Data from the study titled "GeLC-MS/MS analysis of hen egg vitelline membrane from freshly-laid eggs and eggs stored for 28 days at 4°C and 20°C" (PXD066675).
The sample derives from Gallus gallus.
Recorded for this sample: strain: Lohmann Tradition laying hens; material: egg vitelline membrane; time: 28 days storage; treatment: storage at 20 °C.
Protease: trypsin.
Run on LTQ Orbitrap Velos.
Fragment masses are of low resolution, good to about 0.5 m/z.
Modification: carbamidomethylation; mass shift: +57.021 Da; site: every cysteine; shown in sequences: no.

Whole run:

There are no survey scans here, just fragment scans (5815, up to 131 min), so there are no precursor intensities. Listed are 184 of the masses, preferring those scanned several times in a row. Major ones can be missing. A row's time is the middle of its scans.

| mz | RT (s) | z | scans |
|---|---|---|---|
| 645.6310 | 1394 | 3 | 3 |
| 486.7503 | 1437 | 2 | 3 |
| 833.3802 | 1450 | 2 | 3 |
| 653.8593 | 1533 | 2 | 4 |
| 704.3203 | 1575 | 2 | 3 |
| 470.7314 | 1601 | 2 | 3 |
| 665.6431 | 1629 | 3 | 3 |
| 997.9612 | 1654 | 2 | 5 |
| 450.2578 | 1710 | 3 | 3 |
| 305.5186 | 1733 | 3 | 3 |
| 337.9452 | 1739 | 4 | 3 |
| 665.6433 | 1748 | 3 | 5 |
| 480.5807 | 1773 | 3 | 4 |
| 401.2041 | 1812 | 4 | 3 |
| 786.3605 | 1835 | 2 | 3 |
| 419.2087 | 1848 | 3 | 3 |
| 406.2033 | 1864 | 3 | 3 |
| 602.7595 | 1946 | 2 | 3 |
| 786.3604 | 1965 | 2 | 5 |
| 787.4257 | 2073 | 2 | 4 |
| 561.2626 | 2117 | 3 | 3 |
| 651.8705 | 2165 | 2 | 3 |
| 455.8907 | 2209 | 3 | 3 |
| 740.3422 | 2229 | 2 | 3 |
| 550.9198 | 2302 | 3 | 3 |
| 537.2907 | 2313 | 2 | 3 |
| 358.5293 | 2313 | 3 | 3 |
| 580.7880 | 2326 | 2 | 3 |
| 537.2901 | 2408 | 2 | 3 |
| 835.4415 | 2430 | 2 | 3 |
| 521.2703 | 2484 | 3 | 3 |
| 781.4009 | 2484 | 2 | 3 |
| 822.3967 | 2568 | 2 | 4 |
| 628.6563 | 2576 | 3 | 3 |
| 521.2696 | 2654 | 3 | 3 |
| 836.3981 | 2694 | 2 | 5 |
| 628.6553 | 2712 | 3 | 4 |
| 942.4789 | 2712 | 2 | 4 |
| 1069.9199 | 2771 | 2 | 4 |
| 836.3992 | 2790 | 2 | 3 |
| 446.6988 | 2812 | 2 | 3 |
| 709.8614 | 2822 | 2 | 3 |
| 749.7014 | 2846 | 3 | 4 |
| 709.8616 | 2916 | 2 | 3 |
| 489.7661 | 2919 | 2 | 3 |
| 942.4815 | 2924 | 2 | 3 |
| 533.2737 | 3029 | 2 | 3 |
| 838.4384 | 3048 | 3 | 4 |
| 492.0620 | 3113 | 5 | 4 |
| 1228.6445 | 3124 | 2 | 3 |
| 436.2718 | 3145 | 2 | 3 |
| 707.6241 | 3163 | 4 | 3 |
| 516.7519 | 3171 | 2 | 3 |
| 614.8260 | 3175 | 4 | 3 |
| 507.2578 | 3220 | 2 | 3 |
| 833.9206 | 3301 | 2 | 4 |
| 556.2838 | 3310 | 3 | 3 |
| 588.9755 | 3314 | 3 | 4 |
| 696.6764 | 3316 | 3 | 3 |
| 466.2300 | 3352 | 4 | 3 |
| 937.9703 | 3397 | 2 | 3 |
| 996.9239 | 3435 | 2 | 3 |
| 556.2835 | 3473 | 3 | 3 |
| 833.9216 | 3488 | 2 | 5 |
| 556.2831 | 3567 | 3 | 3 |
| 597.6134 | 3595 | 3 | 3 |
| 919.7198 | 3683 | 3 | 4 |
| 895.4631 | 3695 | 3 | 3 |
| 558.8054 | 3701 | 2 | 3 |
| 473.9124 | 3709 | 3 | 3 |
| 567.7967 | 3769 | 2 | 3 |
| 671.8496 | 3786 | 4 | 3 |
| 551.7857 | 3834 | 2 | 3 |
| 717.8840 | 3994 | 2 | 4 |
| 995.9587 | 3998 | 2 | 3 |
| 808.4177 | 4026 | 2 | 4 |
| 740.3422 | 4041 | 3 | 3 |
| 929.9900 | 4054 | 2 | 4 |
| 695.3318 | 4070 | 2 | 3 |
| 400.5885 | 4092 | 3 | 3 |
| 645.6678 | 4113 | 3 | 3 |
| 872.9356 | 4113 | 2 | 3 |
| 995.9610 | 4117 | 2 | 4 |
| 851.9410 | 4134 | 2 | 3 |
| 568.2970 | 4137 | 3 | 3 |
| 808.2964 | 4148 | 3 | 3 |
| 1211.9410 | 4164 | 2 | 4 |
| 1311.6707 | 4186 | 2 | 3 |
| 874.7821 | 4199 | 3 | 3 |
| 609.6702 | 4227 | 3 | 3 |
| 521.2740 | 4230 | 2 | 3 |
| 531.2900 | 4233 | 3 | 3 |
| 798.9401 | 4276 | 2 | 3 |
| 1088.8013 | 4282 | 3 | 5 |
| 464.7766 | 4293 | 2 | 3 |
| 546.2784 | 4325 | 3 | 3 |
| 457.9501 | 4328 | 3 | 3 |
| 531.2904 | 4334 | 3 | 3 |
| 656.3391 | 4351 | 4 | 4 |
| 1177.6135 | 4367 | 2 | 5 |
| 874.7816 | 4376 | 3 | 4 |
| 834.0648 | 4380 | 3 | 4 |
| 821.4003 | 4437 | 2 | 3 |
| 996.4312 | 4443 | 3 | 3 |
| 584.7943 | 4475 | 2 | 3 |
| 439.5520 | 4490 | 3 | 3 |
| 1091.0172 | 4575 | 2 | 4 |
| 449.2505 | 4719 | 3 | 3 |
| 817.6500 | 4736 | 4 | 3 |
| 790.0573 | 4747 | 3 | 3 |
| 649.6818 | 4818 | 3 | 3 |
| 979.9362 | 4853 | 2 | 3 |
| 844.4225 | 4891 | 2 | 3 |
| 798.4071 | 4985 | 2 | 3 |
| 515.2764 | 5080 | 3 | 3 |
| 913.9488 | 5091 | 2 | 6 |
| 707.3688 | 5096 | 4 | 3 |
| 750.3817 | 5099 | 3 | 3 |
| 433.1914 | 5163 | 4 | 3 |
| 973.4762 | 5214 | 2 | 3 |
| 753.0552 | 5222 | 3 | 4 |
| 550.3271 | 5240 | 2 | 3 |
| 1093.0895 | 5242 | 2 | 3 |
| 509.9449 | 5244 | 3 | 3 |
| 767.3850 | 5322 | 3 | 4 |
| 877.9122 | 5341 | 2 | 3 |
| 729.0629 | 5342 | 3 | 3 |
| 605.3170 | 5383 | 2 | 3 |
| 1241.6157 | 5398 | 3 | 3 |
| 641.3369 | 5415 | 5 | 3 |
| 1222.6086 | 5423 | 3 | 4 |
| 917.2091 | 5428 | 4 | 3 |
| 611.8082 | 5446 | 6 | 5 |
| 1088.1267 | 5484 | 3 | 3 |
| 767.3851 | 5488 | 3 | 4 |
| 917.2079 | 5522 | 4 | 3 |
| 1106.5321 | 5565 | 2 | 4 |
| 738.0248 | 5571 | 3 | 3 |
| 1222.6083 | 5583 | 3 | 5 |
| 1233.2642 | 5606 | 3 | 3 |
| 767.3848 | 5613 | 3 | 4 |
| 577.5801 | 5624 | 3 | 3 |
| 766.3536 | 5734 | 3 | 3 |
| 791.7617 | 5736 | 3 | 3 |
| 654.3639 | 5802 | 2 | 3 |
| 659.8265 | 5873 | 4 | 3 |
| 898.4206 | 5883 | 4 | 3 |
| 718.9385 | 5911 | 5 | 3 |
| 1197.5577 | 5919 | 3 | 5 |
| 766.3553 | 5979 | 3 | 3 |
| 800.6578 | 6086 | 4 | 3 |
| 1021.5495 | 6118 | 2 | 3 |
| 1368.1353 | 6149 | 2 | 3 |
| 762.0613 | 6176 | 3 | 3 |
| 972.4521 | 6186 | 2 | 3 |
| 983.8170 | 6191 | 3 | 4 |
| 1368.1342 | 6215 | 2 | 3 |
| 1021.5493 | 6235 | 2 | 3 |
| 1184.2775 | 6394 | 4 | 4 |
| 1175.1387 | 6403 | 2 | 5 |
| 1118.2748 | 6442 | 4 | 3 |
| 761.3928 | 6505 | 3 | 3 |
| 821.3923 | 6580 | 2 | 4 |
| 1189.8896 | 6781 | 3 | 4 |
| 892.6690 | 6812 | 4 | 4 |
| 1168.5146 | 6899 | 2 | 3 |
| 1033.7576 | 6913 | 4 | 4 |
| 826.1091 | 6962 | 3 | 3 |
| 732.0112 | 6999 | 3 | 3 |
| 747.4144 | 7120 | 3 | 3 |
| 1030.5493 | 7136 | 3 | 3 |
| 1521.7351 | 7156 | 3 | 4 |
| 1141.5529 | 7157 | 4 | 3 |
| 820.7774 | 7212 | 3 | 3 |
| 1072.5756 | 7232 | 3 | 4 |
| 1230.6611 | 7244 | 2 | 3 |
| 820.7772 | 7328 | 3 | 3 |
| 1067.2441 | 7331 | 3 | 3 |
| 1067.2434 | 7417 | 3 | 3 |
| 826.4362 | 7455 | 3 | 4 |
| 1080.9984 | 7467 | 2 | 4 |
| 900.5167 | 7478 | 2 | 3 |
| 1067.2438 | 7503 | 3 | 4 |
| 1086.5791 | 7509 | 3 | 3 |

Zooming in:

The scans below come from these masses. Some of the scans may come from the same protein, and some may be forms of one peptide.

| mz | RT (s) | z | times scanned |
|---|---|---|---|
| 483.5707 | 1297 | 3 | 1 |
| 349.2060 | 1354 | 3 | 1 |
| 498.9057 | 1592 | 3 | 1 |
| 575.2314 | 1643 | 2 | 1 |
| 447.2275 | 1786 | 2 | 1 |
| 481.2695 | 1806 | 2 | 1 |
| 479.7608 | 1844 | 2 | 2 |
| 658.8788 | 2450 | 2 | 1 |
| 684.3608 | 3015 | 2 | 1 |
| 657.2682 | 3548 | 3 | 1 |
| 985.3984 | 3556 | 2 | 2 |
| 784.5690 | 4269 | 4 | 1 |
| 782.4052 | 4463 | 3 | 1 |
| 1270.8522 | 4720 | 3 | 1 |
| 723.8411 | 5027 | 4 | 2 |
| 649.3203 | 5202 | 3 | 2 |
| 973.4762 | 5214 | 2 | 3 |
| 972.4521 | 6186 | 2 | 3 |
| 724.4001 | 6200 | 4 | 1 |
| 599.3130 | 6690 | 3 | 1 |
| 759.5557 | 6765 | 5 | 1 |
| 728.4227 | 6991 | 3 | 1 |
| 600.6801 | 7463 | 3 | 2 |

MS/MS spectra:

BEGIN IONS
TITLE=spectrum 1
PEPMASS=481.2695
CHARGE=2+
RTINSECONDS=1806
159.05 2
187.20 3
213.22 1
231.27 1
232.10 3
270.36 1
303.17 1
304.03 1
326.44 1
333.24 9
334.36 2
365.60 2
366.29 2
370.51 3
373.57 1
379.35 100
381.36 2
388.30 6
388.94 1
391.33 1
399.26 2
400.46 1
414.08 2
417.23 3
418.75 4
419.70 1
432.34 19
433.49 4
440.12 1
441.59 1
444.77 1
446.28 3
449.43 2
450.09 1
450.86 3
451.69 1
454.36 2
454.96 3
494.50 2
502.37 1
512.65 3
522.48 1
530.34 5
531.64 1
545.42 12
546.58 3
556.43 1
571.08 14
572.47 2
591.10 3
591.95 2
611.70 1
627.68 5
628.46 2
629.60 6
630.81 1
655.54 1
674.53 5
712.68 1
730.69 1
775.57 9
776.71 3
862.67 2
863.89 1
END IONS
Suggested sequence: VSTELVTGR
Assignment confidence: 0.99
Ion assignments: 187.20 (b(2)), 232.10 (y(2)), 333.24 (y(3)), 379.35 (y(7)-18^2), 388.30 (y(7)^2), 399.26 (b(4)-18), 417.23 (b(4)), 432.34 (y(4)), 433.49 (y(4) 13C), 530.34 (b(5)), 545.42 (y(5)), 546.58 (y(5) 13C), 674.53 (y(6)), 775.57 (y(7)), 776.71 (y(7) 13C), 862.67 (y(8))

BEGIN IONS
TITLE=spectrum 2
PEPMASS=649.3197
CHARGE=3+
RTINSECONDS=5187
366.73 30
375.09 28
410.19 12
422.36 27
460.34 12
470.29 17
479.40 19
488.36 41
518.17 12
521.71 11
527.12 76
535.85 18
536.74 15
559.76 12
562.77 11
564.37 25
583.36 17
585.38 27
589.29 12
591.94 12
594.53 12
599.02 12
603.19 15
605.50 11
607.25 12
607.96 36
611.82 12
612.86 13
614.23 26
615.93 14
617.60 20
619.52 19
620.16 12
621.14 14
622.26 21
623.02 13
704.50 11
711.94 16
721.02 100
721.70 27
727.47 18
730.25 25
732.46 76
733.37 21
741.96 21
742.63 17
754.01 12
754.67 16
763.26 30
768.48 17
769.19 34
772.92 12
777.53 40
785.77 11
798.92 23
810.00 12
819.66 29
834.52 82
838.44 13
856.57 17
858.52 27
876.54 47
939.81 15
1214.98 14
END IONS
Suggested sequence: TCLLPAAETLGSPGGVSCR
Assignment confidence: 0.99
Ion assignments: 366.73 (y(7)^2), 422.36 (y(3)), 460.34 (a(4)), 479.40 (b(9)^2), 488.36 (b(4)), 527.12 (b(10)-18^2), 535.85 (b(10)^2), 564.37 (b(11)^2), 585.38 (b(5)), 599.02 (b(12)-18^2), 607.96 (b(12)^2), 704.50 (b(15)-18^2), 721.02 (y(15)-18^2), 727.47 (b(7)), 730.25 (y(15)^2), 732.46 (y(7)), 733.37 (y(7) 13C), 754.01 (b(16)-18^2), 763.26 (b(16)^2), 777.53 (y(16)-18^2), 856.57 (b(8)), 876.54 (y(9))

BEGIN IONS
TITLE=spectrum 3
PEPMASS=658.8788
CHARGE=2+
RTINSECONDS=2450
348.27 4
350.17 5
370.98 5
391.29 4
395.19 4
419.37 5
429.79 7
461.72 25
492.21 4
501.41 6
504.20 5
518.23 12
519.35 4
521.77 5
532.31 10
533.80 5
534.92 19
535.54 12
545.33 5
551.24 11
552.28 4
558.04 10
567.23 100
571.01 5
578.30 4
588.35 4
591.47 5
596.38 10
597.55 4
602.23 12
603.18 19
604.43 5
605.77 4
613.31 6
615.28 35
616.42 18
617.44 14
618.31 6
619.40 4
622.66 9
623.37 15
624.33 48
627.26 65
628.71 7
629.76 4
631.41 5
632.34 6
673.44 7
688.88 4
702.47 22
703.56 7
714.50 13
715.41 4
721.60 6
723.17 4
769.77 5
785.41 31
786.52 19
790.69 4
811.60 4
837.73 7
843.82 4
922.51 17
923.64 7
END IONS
Suggested sequence: IAPLHAVPM(ox)PVR
Assignment confidence: 0.99
Ion assignments: 395.19 (b(4)), 461.72 (y(8)^2), 518.23 (y(4)), 519.35 (y(4) 13C), 532.31 (b(5)), 567.23 (y(10)^2), 602.23 (y(11)^2), 615.28 (y(5)), 616.42 (y(5) 13C), 702.47 (b(7)), 703.56 (b(7) 13C), 714.50 (y(6)), 715.41 (y(6) 13C), 785.41 (y(7)), 786.52 (y(7) 13C), 922.51 (y(8)), 923.64 (y(8) 13C)

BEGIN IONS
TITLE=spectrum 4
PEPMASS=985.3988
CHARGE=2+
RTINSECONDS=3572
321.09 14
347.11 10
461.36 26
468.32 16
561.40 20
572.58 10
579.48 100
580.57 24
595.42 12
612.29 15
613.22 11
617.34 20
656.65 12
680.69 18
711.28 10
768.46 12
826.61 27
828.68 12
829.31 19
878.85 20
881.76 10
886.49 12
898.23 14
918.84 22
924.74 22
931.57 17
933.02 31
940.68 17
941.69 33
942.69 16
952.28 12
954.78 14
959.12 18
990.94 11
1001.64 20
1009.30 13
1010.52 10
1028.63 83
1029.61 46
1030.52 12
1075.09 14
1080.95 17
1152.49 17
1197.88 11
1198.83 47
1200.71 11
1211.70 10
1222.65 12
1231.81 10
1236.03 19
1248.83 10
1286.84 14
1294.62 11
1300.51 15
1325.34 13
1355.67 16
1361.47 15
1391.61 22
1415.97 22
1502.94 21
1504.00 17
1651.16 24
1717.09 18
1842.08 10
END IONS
Suggested sequence: CCFSGCGLSCTTPYTAK
Assignment confidence: 0.99
Ion assignments: 321.09 (b(2)), 468.32 (b(3)), 579.48 (y(5)), 580.57 (y(5) 13C), 612.29 (b(5)), 680.69 (y(6)), 829.31 (b(7)), 941.69 (y(8)), 1001.64 (a(9)), 1028.63 (y(9)), 1198.83 (y(11)), 1391.61 (b(12)), 1415.97 (y(13)), 1502.94 (y(14)), 1504.00 (y(14) 13C)

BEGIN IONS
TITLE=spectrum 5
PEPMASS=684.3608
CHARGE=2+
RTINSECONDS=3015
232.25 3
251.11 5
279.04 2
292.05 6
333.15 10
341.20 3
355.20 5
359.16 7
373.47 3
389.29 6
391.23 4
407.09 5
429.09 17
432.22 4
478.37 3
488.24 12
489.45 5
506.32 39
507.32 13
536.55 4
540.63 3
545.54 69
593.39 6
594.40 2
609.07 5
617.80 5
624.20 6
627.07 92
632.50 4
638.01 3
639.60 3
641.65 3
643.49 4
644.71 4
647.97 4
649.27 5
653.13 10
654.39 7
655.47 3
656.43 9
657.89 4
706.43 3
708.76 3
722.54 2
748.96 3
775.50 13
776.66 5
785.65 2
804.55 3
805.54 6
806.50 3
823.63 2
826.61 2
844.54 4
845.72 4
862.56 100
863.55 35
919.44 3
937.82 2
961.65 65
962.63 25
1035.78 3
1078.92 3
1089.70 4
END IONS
Compared with scan 1, this peptide measures about 406.18 Da heavier. Shared peaks include that scan's y(2), y(3), y(7) and y(8). Moved by the same mass: that scan's b(2) to 593.39 (b(5) here).
Suggested sequence: DYKVSTELVTGR
Assignment confidence: 0.99
Ion assignments: 232.25 (y(2)), 251.11 (a(2)), 333.15 (y(3)), 389.29 (b(3)-18), 478.37 (a(4)), 488.24 (b(4)-18), 506.32 (b(4)), 507.32 (b(4) 13C), 545.54 (y(5) or y(10)^2), 593.39 (b(5)), 594.40 (b(5) 13C), 627.07 (y(11)^2), 656.43 (y(6)-18), 775.50 (y(7)), 776.66 (y(7) 13C), 805.54 (b(7)-18), 844.54 (y(8)-18), 862.56 (y(8)), 863.55 (y(8) 13C), 919.44 (b(8)-17), 961.65 (y(9)), 962.63 (y(9) 13C), 1089.70 (y(10))

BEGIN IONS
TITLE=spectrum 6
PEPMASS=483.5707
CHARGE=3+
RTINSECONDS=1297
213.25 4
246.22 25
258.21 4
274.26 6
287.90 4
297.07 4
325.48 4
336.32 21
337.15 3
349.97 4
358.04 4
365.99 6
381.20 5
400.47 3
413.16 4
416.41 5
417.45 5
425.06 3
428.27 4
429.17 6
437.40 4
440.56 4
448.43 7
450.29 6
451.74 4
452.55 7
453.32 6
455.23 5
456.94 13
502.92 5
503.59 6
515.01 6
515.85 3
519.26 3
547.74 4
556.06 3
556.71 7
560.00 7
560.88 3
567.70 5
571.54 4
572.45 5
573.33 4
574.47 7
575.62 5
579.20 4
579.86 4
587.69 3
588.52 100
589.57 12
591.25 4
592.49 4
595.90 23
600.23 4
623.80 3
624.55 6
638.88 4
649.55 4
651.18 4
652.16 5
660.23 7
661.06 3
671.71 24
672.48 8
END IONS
Suggested sequence: CIGNM(ox)GEPASLKR
Assignment confidence: 0.99
Ion assignments: 246.22 (a(2)), 274.26 (b(2)), 336.32 (y(6)^2), 416.41 (y(3)), 588.52 (y(11)^2), 671.71 (y(6))

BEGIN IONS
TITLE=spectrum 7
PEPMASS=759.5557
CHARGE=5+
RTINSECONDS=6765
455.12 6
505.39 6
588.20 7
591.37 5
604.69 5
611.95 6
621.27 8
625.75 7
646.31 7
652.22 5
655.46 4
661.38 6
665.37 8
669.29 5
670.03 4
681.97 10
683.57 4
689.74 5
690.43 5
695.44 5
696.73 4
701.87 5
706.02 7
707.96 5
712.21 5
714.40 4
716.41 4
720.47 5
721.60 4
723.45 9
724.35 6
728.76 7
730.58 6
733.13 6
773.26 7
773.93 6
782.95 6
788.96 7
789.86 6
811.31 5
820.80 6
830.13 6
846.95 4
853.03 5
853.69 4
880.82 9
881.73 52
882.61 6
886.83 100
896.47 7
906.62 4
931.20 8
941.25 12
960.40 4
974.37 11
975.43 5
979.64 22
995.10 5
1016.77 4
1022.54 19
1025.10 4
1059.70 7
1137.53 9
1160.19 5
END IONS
Suggested sequence: QIECQAEDYPEISIEQVGQVVQCDVHYGLVCK
Assignment confidence: 0.90
Ion assignments: 881.73 (y(15)^2), 886.83 (y(23)^3), 931.20 (y(16)^2), 941.25 (y(24)^3), 974.37 (b(8)), 1022.54 (y(26)^3), 1137.53 (b(9))

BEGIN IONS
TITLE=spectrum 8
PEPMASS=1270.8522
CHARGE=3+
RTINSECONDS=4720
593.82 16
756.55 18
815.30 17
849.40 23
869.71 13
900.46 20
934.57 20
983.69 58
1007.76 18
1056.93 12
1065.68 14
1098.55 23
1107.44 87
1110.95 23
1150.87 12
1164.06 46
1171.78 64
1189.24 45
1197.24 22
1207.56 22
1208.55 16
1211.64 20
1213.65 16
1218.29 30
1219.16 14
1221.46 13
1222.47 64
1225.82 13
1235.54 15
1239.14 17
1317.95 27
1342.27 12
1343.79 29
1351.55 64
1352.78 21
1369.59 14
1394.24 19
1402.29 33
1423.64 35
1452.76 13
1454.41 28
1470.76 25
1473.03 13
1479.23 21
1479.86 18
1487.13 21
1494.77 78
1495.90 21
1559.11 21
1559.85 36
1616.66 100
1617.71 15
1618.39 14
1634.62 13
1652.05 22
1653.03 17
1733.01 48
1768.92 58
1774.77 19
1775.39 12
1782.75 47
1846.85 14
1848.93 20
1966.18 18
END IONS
Suggested sequence: SCTCAGGEWTCVTQSCPATCSIEGGSHITTYDEK
Assignment confidence: 0.90
Ion assignments: 756.55 (y(6)), 983.69 (y(18)^2), 1007.76 (b(18)^2), 1107.44 (y(20)^2), 1207.56 (y(11)), 1208.55 (y(11) 13C), 1221.46 (y(22)^2), 1342.27 (y(24)-18^2), 1351.55 (y(24)^2 or b(12)-18), 1369.59 (b(12)), 1394.24 (b(26)-18^2), 1494.77 (y(26)^2), 1559.11 (y(27)^2), 1616.66 (y(29)^2), 1652.05 (y(30)^2)

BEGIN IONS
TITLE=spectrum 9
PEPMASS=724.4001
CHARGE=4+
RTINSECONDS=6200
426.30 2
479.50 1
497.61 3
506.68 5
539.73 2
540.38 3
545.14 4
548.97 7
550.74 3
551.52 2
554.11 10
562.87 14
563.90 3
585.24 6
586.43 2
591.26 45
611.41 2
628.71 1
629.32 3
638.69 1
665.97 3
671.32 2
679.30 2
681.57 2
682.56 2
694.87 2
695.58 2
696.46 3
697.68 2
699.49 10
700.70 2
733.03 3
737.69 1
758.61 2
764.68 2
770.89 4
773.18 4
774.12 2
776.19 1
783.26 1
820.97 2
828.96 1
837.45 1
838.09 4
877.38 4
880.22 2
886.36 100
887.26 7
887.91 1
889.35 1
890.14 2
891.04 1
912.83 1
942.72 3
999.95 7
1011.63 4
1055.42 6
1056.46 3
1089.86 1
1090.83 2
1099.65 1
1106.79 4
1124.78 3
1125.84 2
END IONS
Suggested sequence: GKGLTEIPTNLPETITEIRLEQNSIK
Assignment confidence: 0.90
Ion assignments: 554.11 (b(11)-18^2), 562.87 (b(11)^2), 591.26 (y(15)^3), 699.49 (b(7)), 773.18 (y(13)^2), 886.36 (y(15)^2), 942.72 (y(16)^2), 1011.63 (b(10)), 1124.78 (b(11)), 1125.84 (b(11) 13C)

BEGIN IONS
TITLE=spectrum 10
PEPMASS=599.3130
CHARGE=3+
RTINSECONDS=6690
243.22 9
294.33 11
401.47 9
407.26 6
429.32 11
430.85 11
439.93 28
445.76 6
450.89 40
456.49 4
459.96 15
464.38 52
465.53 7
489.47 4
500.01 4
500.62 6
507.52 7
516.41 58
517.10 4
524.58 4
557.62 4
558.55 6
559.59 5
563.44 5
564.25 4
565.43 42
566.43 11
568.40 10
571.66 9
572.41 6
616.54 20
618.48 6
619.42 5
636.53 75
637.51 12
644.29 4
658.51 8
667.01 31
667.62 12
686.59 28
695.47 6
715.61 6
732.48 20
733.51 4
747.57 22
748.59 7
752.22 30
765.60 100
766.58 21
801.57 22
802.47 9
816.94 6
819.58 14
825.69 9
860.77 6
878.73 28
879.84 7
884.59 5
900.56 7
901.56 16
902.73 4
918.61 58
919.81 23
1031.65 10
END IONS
Suggested sequence: LNNNEFSVLEATGIFK
Assignment confidence: 0.99
Ion assignments: 294.33 (y(2)), 439.93 (y(8)^2), 450.89 (b(8)-18^2), 456.49 (b(4)), 459.96 (b(8)^2), 464.38 (y(4)), 465.53 (y(4) 13C), 489.47 (y(9)^2), 507.52 (b(9)-18^2), 516.41 (b(9)^2), 565.43 (y(5)), 566.43 (y(5) 13C), 568.40 (b(5)-17), 616.54 (b(11)^2), 618.48 (y(6)-18), 636.53 (y(6)), 637.51 (y(6) 13C), 667.01 (b(12)^2), 686.59 (b(13)-18^2), 695.47 (b(13)^2), 732.48 (b(6)), 733.51 (b(6) 13C), 747.57 (y(7)-18), 752.22 (b(14)^2), 765.60 (y(7)), 766.58 (y(7) 13C), 801.57 (b(7)-18), 819.58 (b(7)), 825.69 (b(15)^2), 878.73 (y(8)), 879.84 (y(8) 13C), 900.56 (b(8)-18), 901.56 (b(8)-17), 902.73 (b(8)-17 13C), 918.61 (b(8)), 919.81 (b(8) 13C), 1031.65 (b(9))

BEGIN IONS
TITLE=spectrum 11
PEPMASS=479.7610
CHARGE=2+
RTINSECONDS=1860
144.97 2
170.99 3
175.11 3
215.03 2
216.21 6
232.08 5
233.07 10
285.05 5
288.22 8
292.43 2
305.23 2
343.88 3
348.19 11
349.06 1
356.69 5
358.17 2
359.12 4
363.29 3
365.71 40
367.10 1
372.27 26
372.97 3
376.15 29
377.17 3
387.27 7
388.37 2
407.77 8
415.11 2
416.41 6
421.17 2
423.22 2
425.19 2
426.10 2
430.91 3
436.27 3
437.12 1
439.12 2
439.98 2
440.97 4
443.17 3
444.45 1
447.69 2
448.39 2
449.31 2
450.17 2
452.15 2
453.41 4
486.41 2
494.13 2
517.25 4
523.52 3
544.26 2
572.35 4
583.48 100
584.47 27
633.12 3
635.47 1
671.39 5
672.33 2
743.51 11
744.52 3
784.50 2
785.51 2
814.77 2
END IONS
Suggested sequence: SGACPVVLR
Assignment confidence: 0.99
Ion assignments: 175.11 (y(1)), 216.21 (b(3)), 288.22 (y(2)), 348.19 (a(4)), 358.17 (b(4)-18), 372.27 (y(6)^2), 376.15 (b(4)), 377.17 (b(4) 13C), 387.27 (y(3)), 388.37 (y(3) 13C), 407.77 (y(7)^2), 436.27 (y(8)^2), 486.41 (y(4)), 572.35 (b(6)), 583.48 (y(5)), 584.47 (y(5) 13C), 671.39 (b(7)), 672.33 (b(7) 13C), 743.51 (y(6)), 744.52 (y(6) 13C), 784.50 (b(8))

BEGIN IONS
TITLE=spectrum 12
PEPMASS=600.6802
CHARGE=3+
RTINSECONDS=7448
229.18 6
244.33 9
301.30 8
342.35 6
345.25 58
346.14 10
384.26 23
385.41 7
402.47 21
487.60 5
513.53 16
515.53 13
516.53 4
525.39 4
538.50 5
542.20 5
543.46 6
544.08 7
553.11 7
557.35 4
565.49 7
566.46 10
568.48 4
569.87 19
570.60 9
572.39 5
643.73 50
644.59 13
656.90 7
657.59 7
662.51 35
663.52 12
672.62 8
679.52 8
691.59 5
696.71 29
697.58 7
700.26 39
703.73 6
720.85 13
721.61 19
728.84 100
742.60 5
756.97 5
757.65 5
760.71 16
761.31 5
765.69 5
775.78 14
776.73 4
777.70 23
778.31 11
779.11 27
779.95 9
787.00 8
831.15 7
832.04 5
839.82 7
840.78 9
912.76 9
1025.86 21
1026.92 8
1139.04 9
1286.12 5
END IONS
Suggested sequence: NNLQLLSELLFLGTPK
Assignment confidence: 0.99
Ion assignments: 229.18 (b(2)), 244.33 (y(2)), 342.35 (b(3)), 345.25 (y(3)), 402.47 (y(4)), 513.53 (b(9)^2), 515.53 (y(5)), 516.53 (y(5) 13C), 544.08 (y(10)-18^2), 553.11 (y(10)^2), 565.49 (b(5)-18), 566.46 (b(5)-17), 569.87 (b(10)^2), 643.73 (b(11)^2), 662.51 (y(6)), 663.52 (y(6) 13C), 679.52 (b(6)-17), 696.71 (b(6)), 697.58 (b(6) 13C), 700.26 (b(12)^2), 728.84 (b(13)^2), 757.65 (y(7)-18), 765.69 (b(7)-18), 775.78 (y(7)), 776.73 (y(7) 13C), 777.70 (y(14)-18^2), 779.11 (b(14)^2), 912.76 (b(8)), 1025.86 (b(9)), 1026.92 (b(9) 13C), 1139.04 (b(10))

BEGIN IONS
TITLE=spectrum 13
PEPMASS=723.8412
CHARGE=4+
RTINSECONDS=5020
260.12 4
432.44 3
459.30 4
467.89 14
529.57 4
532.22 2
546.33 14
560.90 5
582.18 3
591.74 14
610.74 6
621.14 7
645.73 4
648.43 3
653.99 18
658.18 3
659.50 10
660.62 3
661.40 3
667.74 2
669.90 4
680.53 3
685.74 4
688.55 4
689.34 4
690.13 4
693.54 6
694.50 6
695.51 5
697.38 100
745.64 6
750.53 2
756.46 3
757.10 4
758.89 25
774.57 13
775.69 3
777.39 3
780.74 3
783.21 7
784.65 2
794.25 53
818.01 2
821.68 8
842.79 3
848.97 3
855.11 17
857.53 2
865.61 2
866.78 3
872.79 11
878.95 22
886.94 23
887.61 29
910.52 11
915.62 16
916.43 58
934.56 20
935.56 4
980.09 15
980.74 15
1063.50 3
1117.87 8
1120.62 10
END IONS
Suggested sequence: KQFGAECKYQFQAWGECDLNTALK
Assignment confidence: 0.99
Ion assignments: 432.44 (y(4)), 467.89 (y(8)^2), 546.33 (y(5)), 591.74 (b(14)^3), 653.99 (y(11)^2 or b(16)^3), 659.50 (y(6)), 660.62 (y(6) 13C), 689.34 (y(12)^2), 694.50 (b(11)^2), 756.46 (y(7)-18), 774.57 (y(7)), 775.69 (y(7) 13C), 794.25 (b(13)^2), 855.11 (b(21)^3), 886.94 (b(14)^2), 915.62 (b(15)^2), 916.43 (b(23)^3), 934.56 (y(8)), 935.56 (y(8) 13C), 980.09 (b(16)^2), 1063.50 (y(9)), 1120.62 (y(10))

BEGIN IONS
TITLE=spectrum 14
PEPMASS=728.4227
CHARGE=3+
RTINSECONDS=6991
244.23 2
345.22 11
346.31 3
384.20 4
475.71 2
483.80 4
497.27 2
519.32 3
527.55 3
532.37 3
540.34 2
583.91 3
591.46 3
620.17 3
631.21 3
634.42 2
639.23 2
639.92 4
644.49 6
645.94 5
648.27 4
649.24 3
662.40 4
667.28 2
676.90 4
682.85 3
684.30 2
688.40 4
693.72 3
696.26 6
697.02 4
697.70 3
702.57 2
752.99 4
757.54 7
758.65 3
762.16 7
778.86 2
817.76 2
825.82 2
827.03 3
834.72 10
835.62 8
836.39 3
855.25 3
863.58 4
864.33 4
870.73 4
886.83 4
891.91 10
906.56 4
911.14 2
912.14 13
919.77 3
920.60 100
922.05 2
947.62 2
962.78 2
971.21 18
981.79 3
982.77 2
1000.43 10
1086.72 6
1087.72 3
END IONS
Relative to scan 12, the neutral mass is about 383.23 Da heavier. Recurring here: scan 12's y(2), y(3) and y(6).
Suggested sequence: LNRNNLQLLSELLFLGTPK
Assignment confidence: 0.99
Ion assignments: 244.23 (y(2)), 345.22 (y(3)), 497.27 (y(5)-18), 540.34 (b(9)^2), 583.91 (b(10)^2), 662.40 (y(6)), 757.54 (y(7)-18), 758.65 (y(7)-18 13C), 834.72 (y(15)-18^2 or b(14)^2), 1000.43 (y(9)-17)

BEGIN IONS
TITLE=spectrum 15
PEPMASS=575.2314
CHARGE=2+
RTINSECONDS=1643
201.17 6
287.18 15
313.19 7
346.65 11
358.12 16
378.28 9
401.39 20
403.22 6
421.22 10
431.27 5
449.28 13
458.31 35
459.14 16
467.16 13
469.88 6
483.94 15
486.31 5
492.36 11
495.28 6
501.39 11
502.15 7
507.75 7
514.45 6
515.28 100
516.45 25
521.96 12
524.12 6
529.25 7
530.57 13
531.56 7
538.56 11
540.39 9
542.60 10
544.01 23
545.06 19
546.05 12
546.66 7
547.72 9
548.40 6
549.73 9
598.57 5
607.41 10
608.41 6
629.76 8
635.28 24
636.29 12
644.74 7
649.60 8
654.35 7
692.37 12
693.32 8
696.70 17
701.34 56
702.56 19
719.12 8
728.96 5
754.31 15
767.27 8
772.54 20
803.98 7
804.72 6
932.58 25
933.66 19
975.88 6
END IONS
Suggested sequence: GCCAWGGPER
Assignment confidence: 0.99
Ion assignments: 201.17 (b(2)-17), 378.28 (b(3)), 401.39 (y(3)), 421.22 (a(4)), 431.27 (b(4)-18), 449.28 (b(4)), 458.31 (y(4)), 515.28 (y(5)), 516.45 (y(5) 13C), 635.28 (b(5)), 636.29 (b(5) 13C), 692.37 (b(6)), 701.34 (y(6)), 772.54 (y(7)), 932.58 (y(8))

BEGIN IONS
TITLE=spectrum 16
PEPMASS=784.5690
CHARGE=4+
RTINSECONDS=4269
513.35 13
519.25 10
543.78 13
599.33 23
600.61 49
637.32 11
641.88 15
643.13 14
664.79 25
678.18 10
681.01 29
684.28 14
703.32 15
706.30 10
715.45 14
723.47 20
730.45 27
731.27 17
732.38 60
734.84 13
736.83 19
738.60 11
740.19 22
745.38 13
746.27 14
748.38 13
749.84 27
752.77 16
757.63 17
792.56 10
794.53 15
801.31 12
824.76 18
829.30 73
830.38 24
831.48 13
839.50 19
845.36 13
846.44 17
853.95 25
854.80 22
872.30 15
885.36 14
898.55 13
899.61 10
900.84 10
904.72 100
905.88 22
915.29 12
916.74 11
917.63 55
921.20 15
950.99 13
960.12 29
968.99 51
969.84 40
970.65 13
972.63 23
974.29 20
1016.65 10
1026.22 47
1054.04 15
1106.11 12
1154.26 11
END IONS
Suggested sequence: WHCSEEPCLETCSVYGDGHYTTFDGK
Assignment confidence: 0.90
Ion assignments: 543.78 (b(8)^2), 600.61 (b(9)^2), 664.79 (b(10)^2), 715.45 (b(11)^2), 730.45 (y(13)^2), 829.30 (b(6)), 830.38 (b(6) 13C), 853.95 (y(15)^2), 904.72 (y(16)^2), 968.99 (y(17)^2), 1154.26 (y(20)^2)

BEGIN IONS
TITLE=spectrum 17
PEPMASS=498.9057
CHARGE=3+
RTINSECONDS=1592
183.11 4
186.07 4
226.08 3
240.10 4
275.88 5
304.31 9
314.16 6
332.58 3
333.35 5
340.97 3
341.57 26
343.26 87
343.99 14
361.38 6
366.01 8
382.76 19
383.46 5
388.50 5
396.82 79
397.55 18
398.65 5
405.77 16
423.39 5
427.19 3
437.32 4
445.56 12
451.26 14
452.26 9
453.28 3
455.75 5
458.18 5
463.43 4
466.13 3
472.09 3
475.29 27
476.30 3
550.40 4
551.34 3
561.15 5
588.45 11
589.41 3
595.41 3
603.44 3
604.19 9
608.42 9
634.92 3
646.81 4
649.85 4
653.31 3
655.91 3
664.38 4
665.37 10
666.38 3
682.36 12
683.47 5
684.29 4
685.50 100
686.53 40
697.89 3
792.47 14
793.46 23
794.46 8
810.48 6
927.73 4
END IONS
Suggested sequence: QCAHAGGQPLNWR
Assignment confidence: 0.99
Ion assignments: 304.31 (b(6)-18^2), 341.57 (b(7)^2), 343.26 (y(2)-18 or y(5)^2), 361.38 (y(2)), 396.82 (b(8)-18^2), 405.77 (b(8)^2), 445.56 (b(9)-18^2), 475.29 (y(3)), 476.30 (y(3) 13C), 550.40 (b(5)-18), 588.45 (y(4)), 589.41 (y(4) 13C), 604.19 (y(11)^2), 664.38 (b(7)-18), 665.37 (b(7)-17), 666.38 (b(7)-17 13C), 682.36 (b(7)), 683.47 (b(7) 13C), 685.50 (y(5)), 686.53 (y(5) 13C), 792.47 (b(8)-18), 810.48 (b(8)), 927.73 (y(8))

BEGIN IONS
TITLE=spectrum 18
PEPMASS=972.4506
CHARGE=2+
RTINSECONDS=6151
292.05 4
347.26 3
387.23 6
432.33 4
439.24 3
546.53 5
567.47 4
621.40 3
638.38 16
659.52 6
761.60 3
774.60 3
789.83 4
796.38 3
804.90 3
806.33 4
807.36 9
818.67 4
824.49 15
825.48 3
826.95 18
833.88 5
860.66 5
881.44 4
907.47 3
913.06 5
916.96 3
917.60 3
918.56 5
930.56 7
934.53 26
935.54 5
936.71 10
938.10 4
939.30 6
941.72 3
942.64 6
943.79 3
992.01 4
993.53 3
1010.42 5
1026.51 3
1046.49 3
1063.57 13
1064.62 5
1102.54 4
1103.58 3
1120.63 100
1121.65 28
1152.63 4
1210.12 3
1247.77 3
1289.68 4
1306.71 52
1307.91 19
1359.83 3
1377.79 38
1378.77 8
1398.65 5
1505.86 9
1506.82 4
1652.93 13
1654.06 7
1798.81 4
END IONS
Relative to scan 13, this peptide measures about 948.45 Da lighter. Recurring here: that scan's y(4), y(5), y(6), y(7), y(8), y(9) and y(10).
Suggested sequence: YQFQAWGECDLNTALK
Assignment confidence: 0.99
Ion assignments: 432.33 (y(4)), 439.24 (b(3)), 546.53 (y(5)), 567.47 (b(4)), 621.40 (b(5)-17), 638.38 (b(5)), 659.52 (y(6)), 774.60 (y(7)), 796.38 (a(6)), 806.33 (b(6)-18), 807.36 (b(6)-17), 824.49 (b(6)), 825.48 (b(6) 13C), 826.95 (y(14)^2), 881.44 (b(7)), 917.60 (y(8)-17), 934.53 (y(8)), 935.54 (y(8) 13C), 993.53 (b(8)-17), 1010.42 (b(8)), 1046.49 (y(9)-17), 1063.57 (y(9)), 1064.62 (y(9) 13C), 1102.54 (y(10)-18), 1120.63 (y(10)), 1121.65 (y(10) 13C), 1152.63 (b(9)-18), 1289.68 (y(11)-17), 1306.71 (y(11)), 1307.91 (y(11) 13C), 1359.83 (y(12)-18), 1377.79 (y(12)), 1378.77 (y(12) 13C), 1398.65 (b(11)), 1505.86 (y(13)), 1506.82 (y(13) 13C), 1652.93 (y(14)), 1654.06 (y(14) 13C)

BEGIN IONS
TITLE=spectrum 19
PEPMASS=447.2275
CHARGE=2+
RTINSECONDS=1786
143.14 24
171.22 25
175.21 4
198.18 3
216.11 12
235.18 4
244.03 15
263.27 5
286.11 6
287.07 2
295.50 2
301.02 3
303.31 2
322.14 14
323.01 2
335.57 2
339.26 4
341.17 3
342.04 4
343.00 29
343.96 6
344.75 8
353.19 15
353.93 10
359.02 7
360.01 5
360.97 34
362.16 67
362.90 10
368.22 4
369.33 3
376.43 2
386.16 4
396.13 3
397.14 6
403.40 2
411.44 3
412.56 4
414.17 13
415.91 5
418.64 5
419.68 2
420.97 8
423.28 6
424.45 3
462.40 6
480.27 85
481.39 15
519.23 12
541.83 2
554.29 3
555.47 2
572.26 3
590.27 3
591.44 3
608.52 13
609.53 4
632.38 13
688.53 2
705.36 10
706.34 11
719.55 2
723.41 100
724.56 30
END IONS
Suggested sequence: GLN(deam)QGTFR
Assignment confidence: 0.99
Ion assignments: 143.14 (a(2)), 171.22 (b(2)), 175.21 (y(1)), 286.11 (b(3)), 322.14 (y(2)), 362.16 (y(6)^2), 397.14 (b(4)-17), 414.17 (b(4)), 423.28 (y(3)), 480.27 (y(4)), 481.39 (y(4) 13C), 554.29 (b(6)-18), 572.26 (b(6)), 590.27 (y(5)-18), 608.52 (y(5)), 609.53 (y(5) 13C), 705.36 (y(6)-18), 706.34 (y(6)-17), 723.41 (y(6)), 724.56 (y(6) 13C)

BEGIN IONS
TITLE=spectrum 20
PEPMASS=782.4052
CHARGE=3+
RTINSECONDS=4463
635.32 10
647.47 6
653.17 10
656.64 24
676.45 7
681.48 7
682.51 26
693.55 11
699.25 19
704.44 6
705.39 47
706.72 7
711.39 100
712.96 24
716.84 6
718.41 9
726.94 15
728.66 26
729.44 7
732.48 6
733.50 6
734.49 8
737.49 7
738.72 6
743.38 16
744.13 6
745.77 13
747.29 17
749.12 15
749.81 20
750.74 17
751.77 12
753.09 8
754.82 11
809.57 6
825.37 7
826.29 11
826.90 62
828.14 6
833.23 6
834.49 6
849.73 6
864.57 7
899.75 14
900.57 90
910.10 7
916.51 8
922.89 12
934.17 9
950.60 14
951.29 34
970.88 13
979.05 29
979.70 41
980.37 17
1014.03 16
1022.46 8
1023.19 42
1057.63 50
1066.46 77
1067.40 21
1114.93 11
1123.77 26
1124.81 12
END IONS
Suggested sequence: VDSSGTFVQLHLNLAQTACRK
Assignment confidence: 0.99
Ion assignments: 635.32 (y(5)), 656.64 (y(11)^2), 711.39 (y(19)^3), 712.96 (y(12)^2), 826.90 (y(14)^2), 834.49 (y(7)), 950.60 (y(16)^2), 979.05 (y(17)^2), 1066.46 (y(19)^2), 1123.77 (y(20)^2)

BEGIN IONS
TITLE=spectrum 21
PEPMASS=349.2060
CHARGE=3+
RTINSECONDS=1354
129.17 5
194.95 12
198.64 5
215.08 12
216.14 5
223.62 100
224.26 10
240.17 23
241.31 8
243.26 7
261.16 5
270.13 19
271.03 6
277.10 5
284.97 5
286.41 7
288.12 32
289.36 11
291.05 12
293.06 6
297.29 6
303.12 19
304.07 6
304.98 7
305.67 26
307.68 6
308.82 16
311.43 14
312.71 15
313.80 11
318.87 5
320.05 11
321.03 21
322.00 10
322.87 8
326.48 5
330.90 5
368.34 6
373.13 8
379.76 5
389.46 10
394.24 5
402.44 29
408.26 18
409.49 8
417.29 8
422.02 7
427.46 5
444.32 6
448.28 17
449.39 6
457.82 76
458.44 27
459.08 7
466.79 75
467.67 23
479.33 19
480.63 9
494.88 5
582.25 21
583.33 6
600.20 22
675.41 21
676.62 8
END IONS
Suggested sequence: IEKPVAFNK
Assignment confidence: 0.95
Ion assignments: 129.17 (y(1)-18), 215.08 (a(2)), 240.17 (y(4)^2), 261.16 (y(2)), 320.05 (b(6)^2), 402.44 (y(7)^2), 408.26 (y(3)), 457.82 (y(8)-18^2), 466.79 (y(8)^2), 479.33 (y(4)), 675.41 (y(6))

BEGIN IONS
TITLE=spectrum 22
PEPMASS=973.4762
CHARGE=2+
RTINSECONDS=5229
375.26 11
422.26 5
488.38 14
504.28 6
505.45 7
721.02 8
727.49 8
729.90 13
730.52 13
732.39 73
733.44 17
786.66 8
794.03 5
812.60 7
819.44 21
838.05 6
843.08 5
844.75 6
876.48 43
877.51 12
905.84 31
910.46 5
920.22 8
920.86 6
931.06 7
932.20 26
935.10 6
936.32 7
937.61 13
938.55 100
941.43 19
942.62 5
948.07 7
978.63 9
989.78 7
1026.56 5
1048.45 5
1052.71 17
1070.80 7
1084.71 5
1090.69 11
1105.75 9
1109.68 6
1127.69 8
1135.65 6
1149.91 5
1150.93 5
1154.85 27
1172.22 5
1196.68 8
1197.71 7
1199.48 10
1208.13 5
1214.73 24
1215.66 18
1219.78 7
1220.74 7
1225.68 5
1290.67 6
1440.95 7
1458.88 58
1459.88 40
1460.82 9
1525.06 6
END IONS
Same neutral mass as scan 2, in a different charge state. The peaks in common include that scan's b(4), b(7), y(3), y(7), y(9) and y(15)^2.
Suggested sequence: TCLLPAAETLGSPGGVSCR
Assignment confidence: 0.99
Ion assignments: 375.26 (b(3)), 422.26 (y(3)), 488.38 (b(4)), 504.28 (y(4)-17), 727.49 (b(7)), 729.90 (y(15)^2), 732.39 (y(7)), 733.44 (y(7) 13C), 786.66 (y(16)^2), 819.44 (y(8)), 843.08 (y(17)^2), 876.48 (y(9)), 877.51 (y(9) 13C), 1052.71 (b(10)-18), 1070.80 (b(10)), 1090.69 (y(11)), 1109.68 (b(11)-18), 1127.69 (b(11)), 1196.68 (b(12)-18), 1214.73 (b(12)), 1215.66 (b(12) 13C), 1219.78 (y(12)), 1220.74 (y(12) 13C), 1290.67 (y(13)), 1458.88 (y(15)), 1459.88 (y(15) 13C)

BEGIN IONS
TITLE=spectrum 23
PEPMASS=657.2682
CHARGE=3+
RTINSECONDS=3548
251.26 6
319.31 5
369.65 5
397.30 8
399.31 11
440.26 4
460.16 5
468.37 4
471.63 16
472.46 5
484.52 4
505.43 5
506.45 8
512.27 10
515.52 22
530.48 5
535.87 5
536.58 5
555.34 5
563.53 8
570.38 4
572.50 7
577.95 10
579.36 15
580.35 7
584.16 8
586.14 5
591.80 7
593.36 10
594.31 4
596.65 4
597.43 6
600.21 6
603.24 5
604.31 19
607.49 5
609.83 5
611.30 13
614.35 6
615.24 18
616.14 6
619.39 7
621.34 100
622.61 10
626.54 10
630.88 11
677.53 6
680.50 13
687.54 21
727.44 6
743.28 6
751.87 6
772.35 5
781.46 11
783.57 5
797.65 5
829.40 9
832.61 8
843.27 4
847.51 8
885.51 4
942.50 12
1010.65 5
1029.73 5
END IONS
The same neutral mass as scan 4, in a different charge state and at about the same time. The peaks in common include scan 4's b(3), b(7), y(5) and y(6).
Suggested sequence: CCFSGCGLSCTTPYTAK
Assignment confidence: 0.99
Ion assignments: 319.31 (y(3)), 440.26 (a(3)), 468.37 (b(3)), 471.63 (y(8)^2 or b(8)^2), 515.52 (b(9)^2), 555.34 (b(4)), 579.36 (y(5)), 580.35 (y(5) 13C), 680.50 (y(6)), 687.54 (b(12)-18^2), 772.35 (b(6)), 781.46 (y(7)), 829.40 (b(7)), 942.50 (b(8))

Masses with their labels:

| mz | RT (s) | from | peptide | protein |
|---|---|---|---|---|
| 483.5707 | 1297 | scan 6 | CIGNM(ox)GEPASLKR | VTG2 |
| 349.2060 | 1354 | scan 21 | IEKPVAFNK | VTG3 |
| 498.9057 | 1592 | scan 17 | QCAHAGGQPLNWR | MUC5ACL |
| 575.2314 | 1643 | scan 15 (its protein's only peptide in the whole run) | GCCAWGGPER | Extracellular matrix protein 1 (A0A8V1ADW6) (rests on one peptide) |
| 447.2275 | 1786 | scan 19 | GLN(deam)QGTFR | MUC5ACL |
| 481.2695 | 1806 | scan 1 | VSTELVTGR | VTG2 |
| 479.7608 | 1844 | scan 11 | SGACPVVLR | WFDC2 |
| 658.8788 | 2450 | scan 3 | IAPLHAVPM(ox)PVR | OvoglobulinG2 type AA (I0J172) |
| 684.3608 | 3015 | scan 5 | DYKVSTELVTGR | VTG2 |
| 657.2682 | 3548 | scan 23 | CCFSGCGLSCTTPYTAK | WFDC2 |
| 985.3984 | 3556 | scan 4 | CCFSGCGLSCTTPYTAK | WFDC2 |
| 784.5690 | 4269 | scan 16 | WHCSEEPCLETCSVYGDGHYTTFDGK | MUC5ACL |
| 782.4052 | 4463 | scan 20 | VDSSGTFVQLHLNLAQTACRK | Retinoic acid receptor responder protein 2 (A0A0K0PUH6) |
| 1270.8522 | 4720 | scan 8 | SCTCAGGEWTCVTQSCPATCSIEGGSHITTYDEK | MUC5ACL |
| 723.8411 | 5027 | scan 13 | KQFGAECKYQFQAWGECDLNTALK | PTN |
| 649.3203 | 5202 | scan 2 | TCLLPAAETLGSPGGVSCR | WFDC2 |
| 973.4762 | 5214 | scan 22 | TCLLPAAETLGSPGGVSCR | WFDC2 |
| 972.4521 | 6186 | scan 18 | YQFQAWGECDLNTALK | PTN |
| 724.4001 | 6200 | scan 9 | GKGLTEIPTNLPETITEIRLEQNSIK | SLIT2 |
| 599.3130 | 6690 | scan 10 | LNNNEFSVLEATGIFK | SLIT2 |
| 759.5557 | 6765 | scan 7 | QIECQAEDYPEISIEQVGQVVQCDVHYGLVCK | MUC5ACL |
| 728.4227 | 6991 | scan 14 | LNRNNLQLLSELLFLGTPK | SLIT2 |
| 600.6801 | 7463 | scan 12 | NNLQLLSELLFLGTPK | SLIT2 |

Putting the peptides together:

- Scans 1, 5 and 6: 3 peptides of Vitellogenin-2 (VTG2, P02845). These scans cover residues 483-495 and 1450-1461 of its 1850 residues.
- Scans 2, 4, 11, 22 and 23: 3 peptides of WAP four-disulfide core domain 2 (WFDC2, A0A8V0YTD7). These scans cover residues 97-115 and 172-197 of its 282 residues.
- Scans 7, 8, 16, 17 and 19: 5 peptides of VWFD domain-containing protein (MUC5ACL, A0A8V0ZNE4). These scans cover residues 321-333, 419-452, 895-920, 941-948 and 1946-1977 of its 2139 residues.
- Scans 9, 10, 12 and 14: 4 peptides of Slit homolog 2 protein (SLIT2, A0A8V0Y6V4). These scans cover residues 109-127, 291-316 and 535-550 of its 1533 residues.
- Scans 13 and 18: 2 peptides of Pleiotrophin (PTN, P32760). These scans cover residues 91-114 of its 165 residues.